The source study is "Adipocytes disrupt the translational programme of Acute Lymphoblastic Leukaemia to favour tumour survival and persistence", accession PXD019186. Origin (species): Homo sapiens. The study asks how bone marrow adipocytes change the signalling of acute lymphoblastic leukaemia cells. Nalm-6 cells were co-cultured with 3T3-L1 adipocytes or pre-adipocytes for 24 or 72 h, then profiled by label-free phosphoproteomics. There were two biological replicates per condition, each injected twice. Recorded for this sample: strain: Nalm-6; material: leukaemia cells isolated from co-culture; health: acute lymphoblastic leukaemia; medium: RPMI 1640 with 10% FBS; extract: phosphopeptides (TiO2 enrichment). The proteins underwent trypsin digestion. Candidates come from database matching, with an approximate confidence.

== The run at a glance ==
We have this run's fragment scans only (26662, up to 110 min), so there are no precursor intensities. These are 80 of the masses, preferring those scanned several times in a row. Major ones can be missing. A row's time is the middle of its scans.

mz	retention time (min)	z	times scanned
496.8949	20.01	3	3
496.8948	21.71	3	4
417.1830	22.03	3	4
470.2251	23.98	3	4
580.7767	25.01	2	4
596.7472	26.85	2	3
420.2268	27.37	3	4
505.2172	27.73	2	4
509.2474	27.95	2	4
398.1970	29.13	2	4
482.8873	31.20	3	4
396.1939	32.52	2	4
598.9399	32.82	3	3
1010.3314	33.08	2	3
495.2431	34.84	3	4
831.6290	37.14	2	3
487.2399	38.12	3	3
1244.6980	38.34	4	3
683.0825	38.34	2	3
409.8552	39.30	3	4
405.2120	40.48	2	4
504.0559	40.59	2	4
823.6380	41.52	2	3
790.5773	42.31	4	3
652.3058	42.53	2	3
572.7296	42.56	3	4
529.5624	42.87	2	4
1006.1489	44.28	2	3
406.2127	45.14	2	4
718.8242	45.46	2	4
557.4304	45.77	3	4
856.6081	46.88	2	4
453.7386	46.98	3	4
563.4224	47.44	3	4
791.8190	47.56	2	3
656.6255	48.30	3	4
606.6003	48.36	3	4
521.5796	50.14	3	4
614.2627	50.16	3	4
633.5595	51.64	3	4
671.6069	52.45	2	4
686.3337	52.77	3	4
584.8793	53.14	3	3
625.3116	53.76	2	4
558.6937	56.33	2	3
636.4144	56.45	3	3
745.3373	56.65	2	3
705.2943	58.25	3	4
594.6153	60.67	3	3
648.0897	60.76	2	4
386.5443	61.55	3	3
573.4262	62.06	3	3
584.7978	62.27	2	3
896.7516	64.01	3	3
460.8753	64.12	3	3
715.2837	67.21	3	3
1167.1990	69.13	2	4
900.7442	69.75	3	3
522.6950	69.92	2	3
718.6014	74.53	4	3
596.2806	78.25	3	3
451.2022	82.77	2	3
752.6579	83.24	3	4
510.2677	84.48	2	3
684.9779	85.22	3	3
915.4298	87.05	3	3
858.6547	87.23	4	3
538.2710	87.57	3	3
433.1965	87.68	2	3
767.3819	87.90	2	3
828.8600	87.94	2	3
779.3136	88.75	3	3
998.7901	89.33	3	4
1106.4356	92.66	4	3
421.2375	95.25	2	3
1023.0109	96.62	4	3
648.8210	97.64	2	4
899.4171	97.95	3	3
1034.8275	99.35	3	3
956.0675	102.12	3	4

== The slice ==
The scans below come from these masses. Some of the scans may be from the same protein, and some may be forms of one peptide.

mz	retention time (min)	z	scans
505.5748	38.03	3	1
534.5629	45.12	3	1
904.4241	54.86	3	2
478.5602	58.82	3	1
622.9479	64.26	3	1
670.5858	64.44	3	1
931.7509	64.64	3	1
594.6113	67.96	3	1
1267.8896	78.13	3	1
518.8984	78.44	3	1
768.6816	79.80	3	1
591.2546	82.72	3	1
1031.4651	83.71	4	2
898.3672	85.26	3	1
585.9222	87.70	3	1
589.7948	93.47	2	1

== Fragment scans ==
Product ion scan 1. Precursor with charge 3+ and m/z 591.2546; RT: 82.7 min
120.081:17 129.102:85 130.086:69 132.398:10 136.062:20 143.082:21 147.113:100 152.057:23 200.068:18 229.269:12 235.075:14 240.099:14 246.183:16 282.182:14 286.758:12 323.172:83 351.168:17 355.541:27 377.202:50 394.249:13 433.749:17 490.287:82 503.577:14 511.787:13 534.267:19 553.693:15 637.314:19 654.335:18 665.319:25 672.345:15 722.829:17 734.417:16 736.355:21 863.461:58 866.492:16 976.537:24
Interpretation: M(ox)SS(ph)PC(cam)HIEMILTEK
Probability correct: 95%
Not ruled out: M(ox)S(ph)SPC(cam)HIEMILTEK - 5%
Same sequence; the site is what is uncertain.
From: Large ribosomal subunit protein uL22 (RPL17, P18621)
Assigned peaks, assuming the first: 129.10 -> y1-H2O, 130.09 -> y1-NH3, 147.11 -> y1, 235.08 -> b2, 377.20 -> y3, 490.29 -> y4, 637.31 -> y10^2+, 734.42 -> y6, 863.46 -> y7, 976.54 -> y8

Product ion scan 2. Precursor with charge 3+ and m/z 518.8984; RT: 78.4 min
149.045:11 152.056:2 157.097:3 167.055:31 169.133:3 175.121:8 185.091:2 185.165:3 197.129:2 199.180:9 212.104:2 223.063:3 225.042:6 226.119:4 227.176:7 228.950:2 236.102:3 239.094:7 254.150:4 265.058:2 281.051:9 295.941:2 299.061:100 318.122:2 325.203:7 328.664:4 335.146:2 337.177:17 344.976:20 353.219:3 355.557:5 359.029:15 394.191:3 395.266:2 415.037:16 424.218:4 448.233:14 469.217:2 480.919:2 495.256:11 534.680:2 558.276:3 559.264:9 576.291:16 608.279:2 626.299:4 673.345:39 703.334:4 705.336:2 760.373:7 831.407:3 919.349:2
Interpretation: S(ph)PSVAAMASPQLC(cam)R
Probability correct: 60%
Not ruled out: SPS(ph)VAAMASPQLC(cam)R - 35%
Same sequence; the site is what is uncertain.
From: Isoform 2 of 3-mercaptopyruvate sulfurtransferase (MPST, P25325-2)
Assigned peaks, assuming the first: 175.12 -> y1, 265.06 -> b2, 318.12 -> y2-NH3, 328.66 -> y5-NH3^2+, 335.15 -> y2, 337.18 -> y5^2+, 424.22 -> b5-H3PO4, 448.23 -> y3, 495.26 -> b6-H3PO4, 559.26 -> y4-NH3, 576.29 -> y4, 626.30 -> b7-H3PO4, 673.35 -> y5, 760.37 -> y6, 831.41 -> y7

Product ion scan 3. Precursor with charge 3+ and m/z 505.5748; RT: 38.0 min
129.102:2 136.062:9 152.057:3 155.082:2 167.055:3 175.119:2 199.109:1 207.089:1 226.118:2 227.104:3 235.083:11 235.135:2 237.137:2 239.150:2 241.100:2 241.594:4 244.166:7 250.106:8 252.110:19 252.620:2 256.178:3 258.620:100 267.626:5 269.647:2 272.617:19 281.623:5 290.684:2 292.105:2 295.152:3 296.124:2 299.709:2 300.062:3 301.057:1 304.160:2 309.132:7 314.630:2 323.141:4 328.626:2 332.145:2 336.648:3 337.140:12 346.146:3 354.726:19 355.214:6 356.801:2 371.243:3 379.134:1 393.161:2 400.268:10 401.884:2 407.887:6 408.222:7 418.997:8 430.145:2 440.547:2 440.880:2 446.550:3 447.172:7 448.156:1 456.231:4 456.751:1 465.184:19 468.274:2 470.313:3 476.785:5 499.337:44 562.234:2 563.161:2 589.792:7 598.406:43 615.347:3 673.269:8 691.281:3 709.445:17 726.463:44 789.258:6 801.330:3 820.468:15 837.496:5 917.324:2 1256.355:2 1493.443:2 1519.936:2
Interpretation: NHGSS(ph)PEQVVRPK
Probability correct: 70%
Not ruled out: NHGS(ph)SPEQVVRPK - 25%
Same sequence; the site is what is uncertain.
From: E3 ubiquitin-protein ligase Praja-2 (PJA2, O43164)
Assigned peaks, assuming the first: 129.10 -> y1-H2O, 199.11 -> int(PE-CO), 227.10 -> int(PE), 235.08 -> b2-NH3, 244.17 -> y2, 252.11 -> b2, 256.18 -> int(VR), 281.62 -> b6-H3PO4^2+, 292.11 -> b3-NH3, 299.71 -> y5^2+, 309.13 -> b3, 346.15 -> b7-H3PO4^2+, 379.13 -> b4-NH3, 400.27 -> y3, 465.18 -> b5-H3PO4, 468.27 -> y8-NH3^2+, 476.79 -> y8^2+, 499.34 -> y4, 562.23 -> b6-H3PO4, 563.16 -> b5, 598.41 -> y5, 691.28 -> b7-H3PO4, 709.45 -> y6-NH3, 726.46 -> y6, 789.26 -> b7, 837.50 -> y7-H2O, 917.32 -> b8

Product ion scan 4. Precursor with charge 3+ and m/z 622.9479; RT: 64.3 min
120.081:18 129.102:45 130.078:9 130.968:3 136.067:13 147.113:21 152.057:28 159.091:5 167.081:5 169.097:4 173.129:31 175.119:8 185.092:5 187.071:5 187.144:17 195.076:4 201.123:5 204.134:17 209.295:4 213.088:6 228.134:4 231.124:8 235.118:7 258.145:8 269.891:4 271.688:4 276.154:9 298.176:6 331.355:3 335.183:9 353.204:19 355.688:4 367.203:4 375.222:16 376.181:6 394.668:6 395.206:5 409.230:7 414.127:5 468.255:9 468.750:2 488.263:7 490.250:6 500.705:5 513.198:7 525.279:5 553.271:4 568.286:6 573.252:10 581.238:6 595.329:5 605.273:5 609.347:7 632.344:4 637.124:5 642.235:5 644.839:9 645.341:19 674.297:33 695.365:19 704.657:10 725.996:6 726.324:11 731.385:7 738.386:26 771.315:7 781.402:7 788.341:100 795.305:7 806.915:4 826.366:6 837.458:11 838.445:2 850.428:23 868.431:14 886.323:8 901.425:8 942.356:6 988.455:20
Interpretation: SKHPSLMSINS(ph)DDVEK
Probability correct: 99%
Not ruled out: none close
From: Leucine-rich repeat-containing G-protein coupled receptor 5 (LGR5, O75473)
Assigned peaks: 129.10 -> y1-H2O, 147.11 -> y1, 258.15 -> y2-H2O, 276.15 -> y2, 298.18 -> int(PSL), 335.18 -> b3-H2O, 375.22 -> y3, 394.67 -> y7-H3PO4^2+, 490.25 -> y4, 605.27 -> y5, 632.34 -> b6-H2O, 674.30 -> y6-H3PO4, 781.40 -> b7, 788.34 -> y7-H3PO4, 826.37 -> y14^2+, 850.43 -> b8-H2O, 868.43 -> b8, 886.32 -> y7, 901.43 -> y8-H3PO4, 988.46 -> y9-H3PO4

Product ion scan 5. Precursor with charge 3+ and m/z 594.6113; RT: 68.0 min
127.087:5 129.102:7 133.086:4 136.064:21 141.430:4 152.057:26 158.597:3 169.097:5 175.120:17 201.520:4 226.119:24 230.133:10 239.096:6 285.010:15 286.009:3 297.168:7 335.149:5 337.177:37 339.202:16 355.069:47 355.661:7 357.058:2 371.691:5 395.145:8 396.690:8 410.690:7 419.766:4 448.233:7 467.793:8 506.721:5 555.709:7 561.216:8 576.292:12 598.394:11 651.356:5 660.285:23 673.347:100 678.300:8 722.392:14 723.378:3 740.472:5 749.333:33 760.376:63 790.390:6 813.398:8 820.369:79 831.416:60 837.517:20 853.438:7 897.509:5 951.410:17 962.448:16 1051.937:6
Interpretation: ARS(ph)PSVAAMASPQLC(cam)R
Probability correct: 99%
Not ruled out: none close
From: Isoform 2 of 3-mercaptopyruvate sulfurtransferase (MPST, P25325-2)
Assigned peaks: 175.12 -> y1, 226.12 -> int(PQ), 297.17 -> b3-H3PO4, 335.15 -> y2, 337.18 -> y5^2+, 339.20 -> int(PQL), 371.69 -> y6-H2O^2+, 395.15 -> b3, 410.69 -> b8^2+, 448.23 -> y3, 561.22 -> b5-H2O, 576.29 -> y4, 651.36 -> b7-H3PO4, 660.29 -> b6-H2O, 673.35 -> y5, 678.30 -> b6, 722.39 -> b8-H3PO4, 749.33 -> b7, 760.38 -> y6, 813.40 -> y7-H2O, 820.37 -> b8, 831.42 -> y7, 853.44 -> b9-H3PO4, 951.41 -> b9, 962.45 -> y8

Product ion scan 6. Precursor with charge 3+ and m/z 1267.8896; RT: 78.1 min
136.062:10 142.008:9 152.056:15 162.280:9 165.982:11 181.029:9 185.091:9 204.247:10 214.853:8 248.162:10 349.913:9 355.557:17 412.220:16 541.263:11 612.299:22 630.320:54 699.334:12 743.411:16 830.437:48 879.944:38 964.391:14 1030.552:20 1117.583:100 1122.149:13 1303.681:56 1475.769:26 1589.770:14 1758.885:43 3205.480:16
Interpretation: SPVQEASSATDTDTNS(ph)QEDPADTASVSSLSLSTGHTK
Probability correct: 25%
Not ruled out: SPVQEASS(ph)ATDTDTNSQEDPADTASVSSLSLSTGHTK - 15%; SPVQEASSATDT(ph)DTNSQEDPADTASVSSLSLSTGHTK - 15%; SPVQEASSATDTDT(ph)NSQEDPADTASVSSLSLSTGHTK - 15%; another sequence or form - 30%
Same sequence; the site is what is uncertain.
From: Protein FAM91A1 (FAM91A1, Q658Y4), if the peptide is right
Assigned peaks, assuming the first: 185.09 -> b2, 248.16 -> y2, 412.22 -> b4, 541.26 -> b5, 612.30 -> b6, 630.32 -> y6, 699.33 -> b7, 743.41 -> y7, 830.44 -> y8, 879.94 -> y18^2+, 1030.55 -> y10, 1117.58 -> y11, 1303.68 -> y13, 1475.77 -> y15, 1758.89 -> y18

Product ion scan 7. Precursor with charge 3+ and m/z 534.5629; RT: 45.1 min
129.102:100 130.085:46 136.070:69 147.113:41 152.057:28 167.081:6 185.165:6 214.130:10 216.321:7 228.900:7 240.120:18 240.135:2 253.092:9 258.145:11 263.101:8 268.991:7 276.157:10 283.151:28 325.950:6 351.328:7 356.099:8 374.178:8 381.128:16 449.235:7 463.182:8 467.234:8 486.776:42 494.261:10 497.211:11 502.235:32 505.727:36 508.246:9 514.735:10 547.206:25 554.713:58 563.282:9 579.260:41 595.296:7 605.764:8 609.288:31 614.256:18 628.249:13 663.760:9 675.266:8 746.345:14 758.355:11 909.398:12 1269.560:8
Interpretation: GRS(ph)PSQYHDFAEK
Probability correct: 99%
Not ruled out: none close
From: Transcription factor 20 (TCF20, Q9UGU0)
Assigned peaks: 129.10 -> y1-H2O, 130.09 -> y1-NH3, 147.11 -> y1, 214.13 -> b2, 253.09 -> int(HD), 258.15 -> y2-H2O, 263.10 -> int(DF), 276.16 -> y2, 283.15 -> b3-H3PO4, 381.13 -> b3, 463.18 -> int(DFAE), 467.23 -> b5-H3PO4, 494.26 -> y4, 505.73 -> b9-H3PO4^2+, 547.21 -> b5-H2O, 554.71 -> b9^2+, 579.26 -> b10-H3PO4^2+, 595.30 -> b6-H3PO4, 609.29 -> y5, 628.25 -> b10^2+, 663.76 -> b11^2+, 675.27 -> b6-H2O, 746.35 -> y6, 758.36 -> b7-H3PO4

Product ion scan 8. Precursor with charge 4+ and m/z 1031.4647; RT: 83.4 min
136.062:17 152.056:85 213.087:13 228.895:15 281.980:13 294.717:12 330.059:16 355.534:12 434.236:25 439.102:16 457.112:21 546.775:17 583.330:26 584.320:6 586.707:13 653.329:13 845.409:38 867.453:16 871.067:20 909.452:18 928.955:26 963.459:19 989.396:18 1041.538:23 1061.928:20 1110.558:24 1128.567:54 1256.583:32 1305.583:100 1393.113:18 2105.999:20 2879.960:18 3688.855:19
Interpretation: RPPSQSLTSSSLSSPDIFDS(ph)PS(ph)PEEDKEEHISLAHR
Probability correct: 35%
Not ruled out: RPPSQSLTSSSLSS(ph)PDIFDSPS(ph)PEEDKEEHISLAHR - 10%; RPPSQSLTSSSLSS(ph)PDIFDS(ph)PSPEEDKEEHISLAHR - 5%; another sequence or form - 50%
Same sequence; the site is what is uncertain.
From: SH3 domain-containing kinase-binding protein 1 (SH3KBP1, Q96B97), if the peptide is right
Assigned peaks, assuming the first: 434.24 -> b8^2+, 583.33 -> y5, 653.33 -> b6, 845.41 -> y14^2+, 867.45 -> b8, 1041.54 -> b10, 1110.56 -> b11-H2O, 1128.57 -> b11, 1305.58 -> y22-H3PO4^2+

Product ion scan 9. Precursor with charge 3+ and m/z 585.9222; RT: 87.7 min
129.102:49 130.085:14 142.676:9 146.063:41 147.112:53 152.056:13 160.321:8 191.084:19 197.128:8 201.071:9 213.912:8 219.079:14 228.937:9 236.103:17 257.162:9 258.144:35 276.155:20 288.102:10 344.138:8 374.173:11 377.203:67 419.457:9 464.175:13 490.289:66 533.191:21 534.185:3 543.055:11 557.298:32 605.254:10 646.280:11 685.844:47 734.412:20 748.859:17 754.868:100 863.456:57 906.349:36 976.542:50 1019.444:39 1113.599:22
Against scan 1, this peptide measures about 16.00 Da lighter. The peaks in common include scan 1's y1, y3, y4, y6, y7 and y8. Moved by the same mass: that scan's b2 to 219.08.
Interpretation: MSS(ph)PC(cam)HIEMILTEK
Probability correct: 95%
Not ruled out: none close
From: Large ribosomal subunit protein uL22 (RPL17, P18621)
Assigned peaks: 129.10 -> y1-H2O, 130.09 -> y1-NH3, 147.11 -> y1, 191.08 -> a2, 201.07 -> b2-H2O, 219.08 -> b2, 258.14 -> y2-H2O, 276.16 -> y2, 288.10 -> b3-H3PO4, 374.17 -> int(IEM), 377.20 -> y3, 490.29 -> y4, 557.30 -> y9^2+, 685.84 -> y11^2+, 734.41 -> y6, 863.46 -> y7, 976.54 -> y8, 1113.60 -> y9

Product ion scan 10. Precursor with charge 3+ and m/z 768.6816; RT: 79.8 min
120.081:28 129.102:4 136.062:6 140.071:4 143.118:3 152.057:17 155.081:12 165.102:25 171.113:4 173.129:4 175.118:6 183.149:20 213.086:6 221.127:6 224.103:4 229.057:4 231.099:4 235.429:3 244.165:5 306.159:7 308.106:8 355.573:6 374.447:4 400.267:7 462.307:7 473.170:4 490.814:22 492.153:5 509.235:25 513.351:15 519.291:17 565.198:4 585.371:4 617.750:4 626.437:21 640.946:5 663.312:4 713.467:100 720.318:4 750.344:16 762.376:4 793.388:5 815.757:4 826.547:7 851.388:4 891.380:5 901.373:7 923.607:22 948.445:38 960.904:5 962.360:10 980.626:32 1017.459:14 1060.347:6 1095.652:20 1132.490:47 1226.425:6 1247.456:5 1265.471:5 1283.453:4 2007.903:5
Interpretation: ETADS(ph)HENNMDGPISLIRPK
Probability correct: 95%
Not ruled out: none close
From: Zinc finger protein Helios (IKZF2, Q9UKS7)
Assigned peaks: 129.10 -> y1-H2O, 155.08 -> int(GP), 213.09 -> b2-H2O, 231.10 -> b2, 244.17 -> y2, 400.27 -> y3, 462.31 -> y8^2+, 490.81 -> y9^2+, 513.35 -> y4, 626.44 -> y5, 713.47 -> y6, 826.55 -> y7, 923.61 -> y8, 980.63 -> y9, 1060.35 -> b9-H2O, 1095.65 -> y10, 1226.43 -> b11-H3PO4, 1283.45 -> b12-H3PO4

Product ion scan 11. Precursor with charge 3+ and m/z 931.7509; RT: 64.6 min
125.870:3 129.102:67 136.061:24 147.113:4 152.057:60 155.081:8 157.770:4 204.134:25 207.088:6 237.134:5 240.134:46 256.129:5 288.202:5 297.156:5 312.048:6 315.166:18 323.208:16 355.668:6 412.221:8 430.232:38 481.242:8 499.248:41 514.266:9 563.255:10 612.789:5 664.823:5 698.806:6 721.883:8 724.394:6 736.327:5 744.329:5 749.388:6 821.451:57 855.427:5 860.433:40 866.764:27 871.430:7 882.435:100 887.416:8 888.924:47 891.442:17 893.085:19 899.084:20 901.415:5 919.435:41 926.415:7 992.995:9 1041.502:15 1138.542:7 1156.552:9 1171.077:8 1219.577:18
Interpretation: EKGPTTGEGALDLSDVHS(ph)PPKS(ph)PEGK
Probability correct: 95%
Not ruled out: none close
From: Centrosomal protein 43 (CEP43, O95684)
Assigned peaks: 129.10 -> y1-H2O, 147.11 -> y1, 155.08 -> int(GP), 204.13 -> y2, 237.13 -> int(VH), 240.13 -> b2-H2O, 256.13 -> int(GPT), 297.16 -> b3-H2O, 315.17 -> b3, 323.21 -> int(PPK), 412.22 -> b4, 430.23 -> y4, 499.25 -> y5-H3PO4, 563.26 -> y10-H3PO4^2+, 612.79 -> y11-H3PO4^2+, 724.39 -> y7-H3PO4, 821.45 -> y8-H3PO4, 888.92 -> b18-H3PO4^2+, 899.08 -> p-H3PO4^3+, 901.42 -> y8-H2O, 919.44 -> y8, 1138.54 -> b12-H2O, 1156.55 -> b12, 1219.58 -> y24-H3PO4^2+

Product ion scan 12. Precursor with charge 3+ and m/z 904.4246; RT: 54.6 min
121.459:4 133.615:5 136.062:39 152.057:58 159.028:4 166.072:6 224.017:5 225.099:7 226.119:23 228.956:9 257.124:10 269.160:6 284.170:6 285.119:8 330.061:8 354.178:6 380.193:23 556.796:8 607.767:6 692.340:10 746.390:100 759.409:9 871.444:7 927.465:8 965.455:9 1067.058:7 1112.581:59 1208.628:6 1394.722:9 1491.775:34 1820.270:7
Interpretation: SSQQPST(ph)PQQAPPGQPQQGTFVAHK
Probability correct: 25%
Not ruled out: SSQQPS(ph)TPQQAPPGQPQQGTFVAHK - 15%; S(ph)SQQPSTPQQAPPGQPQQGTFVAHK - 10%; SS(ph)QQPSTPQQAPPGQPQQGTFVAHK - 10%; another sequence or form - 40%
Same sequence; the site is what is uncertain.
From: Zinc finger CCCH domain-containing protein 18 (ZC3H18, Q86VM9), if the peptide is right
Assigned peaks, assuming the first: 226.12 -> int(QP), 257.12 -> int(QQ), 284.17 -> y2, 285.12 -> b3-H2O, 354.18 -> int(QQP), 380.19 -> int(PPGQ), 556.80 -> y10^2+, 746.39 -> y14^2+, 759.41 -> y7, 1112.58 -> y10, 1394.72 -> y13, 1491.78 -> y14

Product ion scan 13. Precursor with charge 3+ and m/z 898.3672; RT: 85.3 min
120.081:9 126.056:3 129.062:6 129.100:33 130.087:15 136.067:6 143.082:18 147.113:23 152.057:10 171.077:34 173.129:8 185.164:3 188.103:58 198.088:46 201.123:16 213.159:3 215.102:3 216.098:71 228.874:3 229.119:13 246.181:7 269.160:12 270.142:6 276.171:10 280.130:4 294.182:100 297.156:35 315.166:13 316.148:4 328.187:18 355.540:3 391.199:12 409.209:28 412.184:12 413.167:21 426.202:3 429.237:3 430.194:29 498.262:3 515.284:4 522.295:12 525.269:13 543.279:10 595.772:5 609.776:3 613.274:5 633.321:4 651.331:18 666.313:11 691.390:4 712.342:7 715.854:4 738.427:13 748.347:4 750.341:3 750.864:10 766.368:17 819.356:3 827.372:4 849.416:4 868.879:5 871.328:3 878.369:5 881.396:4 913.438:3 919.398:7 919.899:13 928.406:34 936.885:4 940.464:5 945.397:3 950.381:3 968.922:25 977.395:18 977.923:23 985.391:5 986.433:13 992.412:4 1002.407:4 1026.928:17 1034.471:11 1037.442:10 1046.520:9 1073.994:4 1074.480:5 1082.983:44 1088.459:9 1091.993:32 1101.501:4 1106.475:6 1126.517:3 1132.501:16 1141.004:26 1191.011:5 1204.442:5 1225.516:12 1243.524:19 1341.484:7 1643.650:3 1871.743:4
Interpretation: NTVDLVTTC(cam)HIHS(ph)S(ph)SDDEIDFK
Probability correct: 50%
Not ruled out: NTVDLVTTC(cam)HIHS(ph)SS(ph)DDEIDFK - 45%
Same sequence; the site is what is uncertain.
From: Serine/threonine-protein phosphatase 6 regulatory subunit 3 (PPP6R3, Q5H9R7)
Assigned peaks, assuming the first: 120.08 -> Imm-F, 130.09 -> y1-NH3, 147.11 -> y1, 173.13 -> int(TV-CO), 185.16 -> int(LV-CO), 188.10 -> a2, 198.09 -> b2-H2O, 201.12 -> int(TV), 213.16 -> int(LV), 215.10 -> int(VD), 216.10 -> b2, 229.12 -> int(DL), 276.17 -> y2-H2O, 294.18 -> y2, 297.16 -> b3-H2O, 315.17 -> b3, 328.19 -> int(VDL), 391.20 -> y3-H2O, 409.21 -> y3, 412.18 -> b4-H2O, 413.17 -> b4-NH3, 429.24 -> int(TVDL), 430.19 -> b4, 515.28 -> a5, 522.30 -> y4, 525.27 -> b5-H2O, 543.28 -> b5, 633.32 -> y5-H2O, 651.33 -> y5, 748.35 -> y6-H2O, 766.37 -> y6, 881.40 -> y7, 977.40 -> y16-H3PO4^2+, 1026.93 -> y17-H3PO4^2+, 1037.44 -> y9-H3PO4, 1204.44 -> y10-H3PO4

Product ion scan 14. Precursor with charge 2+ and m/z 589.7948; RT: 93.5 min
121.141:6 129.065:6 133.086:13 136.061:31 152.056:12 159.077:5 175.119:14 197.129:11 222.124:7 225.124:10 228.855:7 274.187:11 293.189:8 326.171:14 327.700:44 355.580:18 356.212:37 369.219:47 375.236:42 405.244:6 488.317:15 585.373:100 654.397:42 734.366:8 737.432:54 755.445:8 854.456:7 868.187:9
Interpretation: (pyro)-QITTS(ph)PITVR
Probability correct: 99%
Not ruled out: none close
From: Serine/threonine-protein kinase LATS1 (LATS1, O95835)
Assigned peaks: 175.12 -> y1, 197.13 -> a2, 225.12 -> b2, 274.19 -> y2, 293.19 -> y5^2+, 326.17 -> b3, 327.70 -> y6-H3PO4^2+, 375.24 -> y3, 488.32 -> y4, 585.37 -> y5, 654.40 -> y6-H3PO4, 734.37 -> y6-H2O, 755.45 -> y7-H3PO4

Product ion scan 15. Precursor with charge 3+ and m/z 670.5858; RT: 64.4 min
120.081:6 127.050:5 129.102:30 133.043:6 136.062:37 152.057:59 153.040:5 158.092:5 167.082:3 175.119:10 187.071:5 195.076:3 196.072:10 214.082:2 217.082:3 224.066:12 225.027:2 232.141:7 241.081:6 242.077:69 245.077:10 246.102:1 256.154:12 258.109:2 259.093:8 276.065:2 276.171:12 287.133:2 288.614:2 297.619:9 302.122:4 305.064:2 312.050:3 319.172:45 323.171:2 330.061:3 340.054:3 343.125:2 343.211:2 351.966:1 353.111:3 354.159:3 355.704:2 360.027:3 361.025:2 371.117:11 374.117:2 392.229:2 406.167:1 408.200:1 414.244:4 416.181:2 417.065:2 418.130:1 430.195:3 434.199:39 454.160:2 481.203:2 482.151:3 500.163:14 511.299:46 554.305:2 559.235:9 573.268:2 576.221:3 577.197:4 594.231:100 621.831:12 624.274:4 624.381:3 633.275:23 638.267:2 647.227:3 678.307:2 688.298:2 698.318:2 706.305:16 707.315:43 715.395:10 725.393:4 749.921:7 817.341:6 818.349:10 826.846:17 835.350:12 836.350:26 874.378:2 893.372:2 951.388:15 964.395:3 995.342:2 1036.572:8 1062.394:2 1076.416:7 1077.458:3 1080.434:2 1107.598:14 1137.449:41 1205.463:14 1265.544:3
Interpretation: S(ph)GDEEFKGEDELC(cam)DSGR
Probability correct: 99%
Not ruled out: none close
From: A-kinase anchor protein 8 (AKAP8, O43823)
Assigned peaks: 120.08 -> Imm-F, 127.05 -> b2-H3PO4, 133.04 -> Imm-C(cam), 158.09 -> y1-NH3, 175.12 -> y1, 187.07 -> int(GE), 217.08 -> int(DE-CO), 225.03 -> b2, 232.14 -> y2, 241.08 -> int(EE-H2O), 242.08 -> b3-H3PO4, 245.08 -> int(DE), 259.09 -> int(EE), 276.07 -> int(C(cam)D), 276.17 -> int(FK), 288.61 -> y5-H2O^2+, 297.62 -> y5^2+, 319.17 -> y3, 340.05 -> b3, 354.16 -> y6^2+, 371.12 -> b4-H3PO4, 374.12 -> int(DEE), 430.20 -> int(KGED), 434.20 -> y4, 481.20 -> b9-H3PO4^2+, 500.16 -> b5-H3PO4, 576.22 -> y5-H2O, 594.23 -> y5, 624.27 -> y11-H2O^2+, 633.28 -> y11^2+, 647.23 -> b6-H3PO4, 707.32 -> y6, 818.35 -> y7-H2O, 826.85 -> y14-H2O^2+, 836.35 -> y7, 893.37 -> y15^2+, 951.39 -> y8, 1076.42 -> b10-H3PO4, 1080.43 -> y9, 1137.45 -> y10, 1205.46 -> b11-H3PO4, 1265.54 -> y11

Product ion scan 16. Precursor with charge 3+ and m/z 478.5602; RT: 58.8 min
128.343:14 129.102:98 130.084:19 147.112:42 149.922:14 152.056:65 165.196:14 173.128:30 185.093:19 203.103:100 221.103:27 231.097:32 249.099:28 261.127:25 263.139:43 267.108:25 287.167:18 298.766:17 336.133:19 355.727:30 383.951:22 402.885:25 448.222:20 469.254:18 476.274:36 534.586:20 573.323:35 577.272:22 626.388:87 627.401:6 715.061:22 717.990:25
Interpretation: EHSLQVS(ph)PSLEK
Probability correct: 75%
Not ruled out: EHS(ph)LQVSPSLEK - 15%
Same sequence; the site is what is uncertain.
From: Kinesin-like protein KIF20A (KIF20A, O95235)
Assigned peaks, assuming the first: 129.10 -> y1-H2O, 130.08 -> y1-NH3, 147.11 -> y1, 249.10 -> b2-H2O, 267.11 -> b2, 287.17 -> y5^2+, 336.13 -> b3-H2O, 476.27 -> y4, 573.32 -> y5, 577.27 -> b5-H2O

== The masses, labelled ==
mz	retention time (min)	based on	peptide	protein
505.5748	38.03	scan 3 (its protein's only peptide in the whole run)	NHGSS(ph)PEQVVRPK (site uncertain)	PJA2 (rests on one peptide)
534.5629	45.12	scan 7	GRS(ph)PSQYHDFAEK	TCF20
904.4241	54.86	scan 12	SSQQPST(ph)PQQAPPGQPQQGTFVAHK (only a guess)	ZC3H18, if the peptide is right
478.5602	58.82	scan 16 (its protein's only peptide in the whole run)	EHSLQVS(ph)PSLEK (site uncertain)	KIF20A (rests on one peptide)
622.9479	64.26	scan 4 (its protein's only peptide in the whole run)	SKHPSLMSINS(ph)DDVEK	LGR5 (rests on one peptide)
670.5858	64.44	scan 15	S(ph)GDEEFKGEDELC(cam)DSGR	AKAP8
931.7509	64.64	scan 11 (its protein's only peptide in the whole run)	EKGPTTGEGALDLSDVHS(ph)PPKS(ph)PEGK	CEP43 (rests on one peptide)
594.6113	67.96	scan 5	ARS(ph)PSVAAMASPQLC(cam)R	MPST
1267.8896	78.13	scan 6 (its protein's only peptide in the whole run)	SPVQEASSATDTDTNS(ph)QEDPADTASVSSLSLSTGHTK (only a guess)	FAM91A1, if the peptide is right (rests on one peptide)
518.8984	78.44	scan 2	S(ph)PSVAAMASPQLC(cam)R (site uncertain)	MPST
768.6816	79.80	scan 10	ETADS(ph)HENNMDGPISLIRPK	IKZF2
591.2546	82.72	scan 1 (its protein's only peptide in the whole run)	M(ox)SS(ph)PC(cam)HIEMILTEK (site uncertain)	RPL17 (rests on one peptide)
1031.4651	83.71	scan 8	RPPSQSLTSSSLSSPDIFDS(ph)PS(ph)PEEDKEEHISLAHR (only a guess)	SH3KBP1, if the peptide is right
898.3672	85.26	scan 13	NTVDLVTTC(cam)HIHS(ph)S(ph)SDDEIDFK (site uncertain)	PPP6R3
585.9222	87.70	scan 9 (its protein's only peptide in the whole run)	MSS(ph)PC(cam)HIEMILTEK	RPL17 (rests on one peptide)
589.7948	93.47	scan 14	(pyro)-QITTS(ph)PITVR	LATS1

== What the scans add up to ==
- Scans 2 and 5: 2 peptides of Isoform 2 of 3-mercaptopyruvate sulfurtransferase (MPST, P25325-2). These scans cover residues 13-28 of its 317 residues.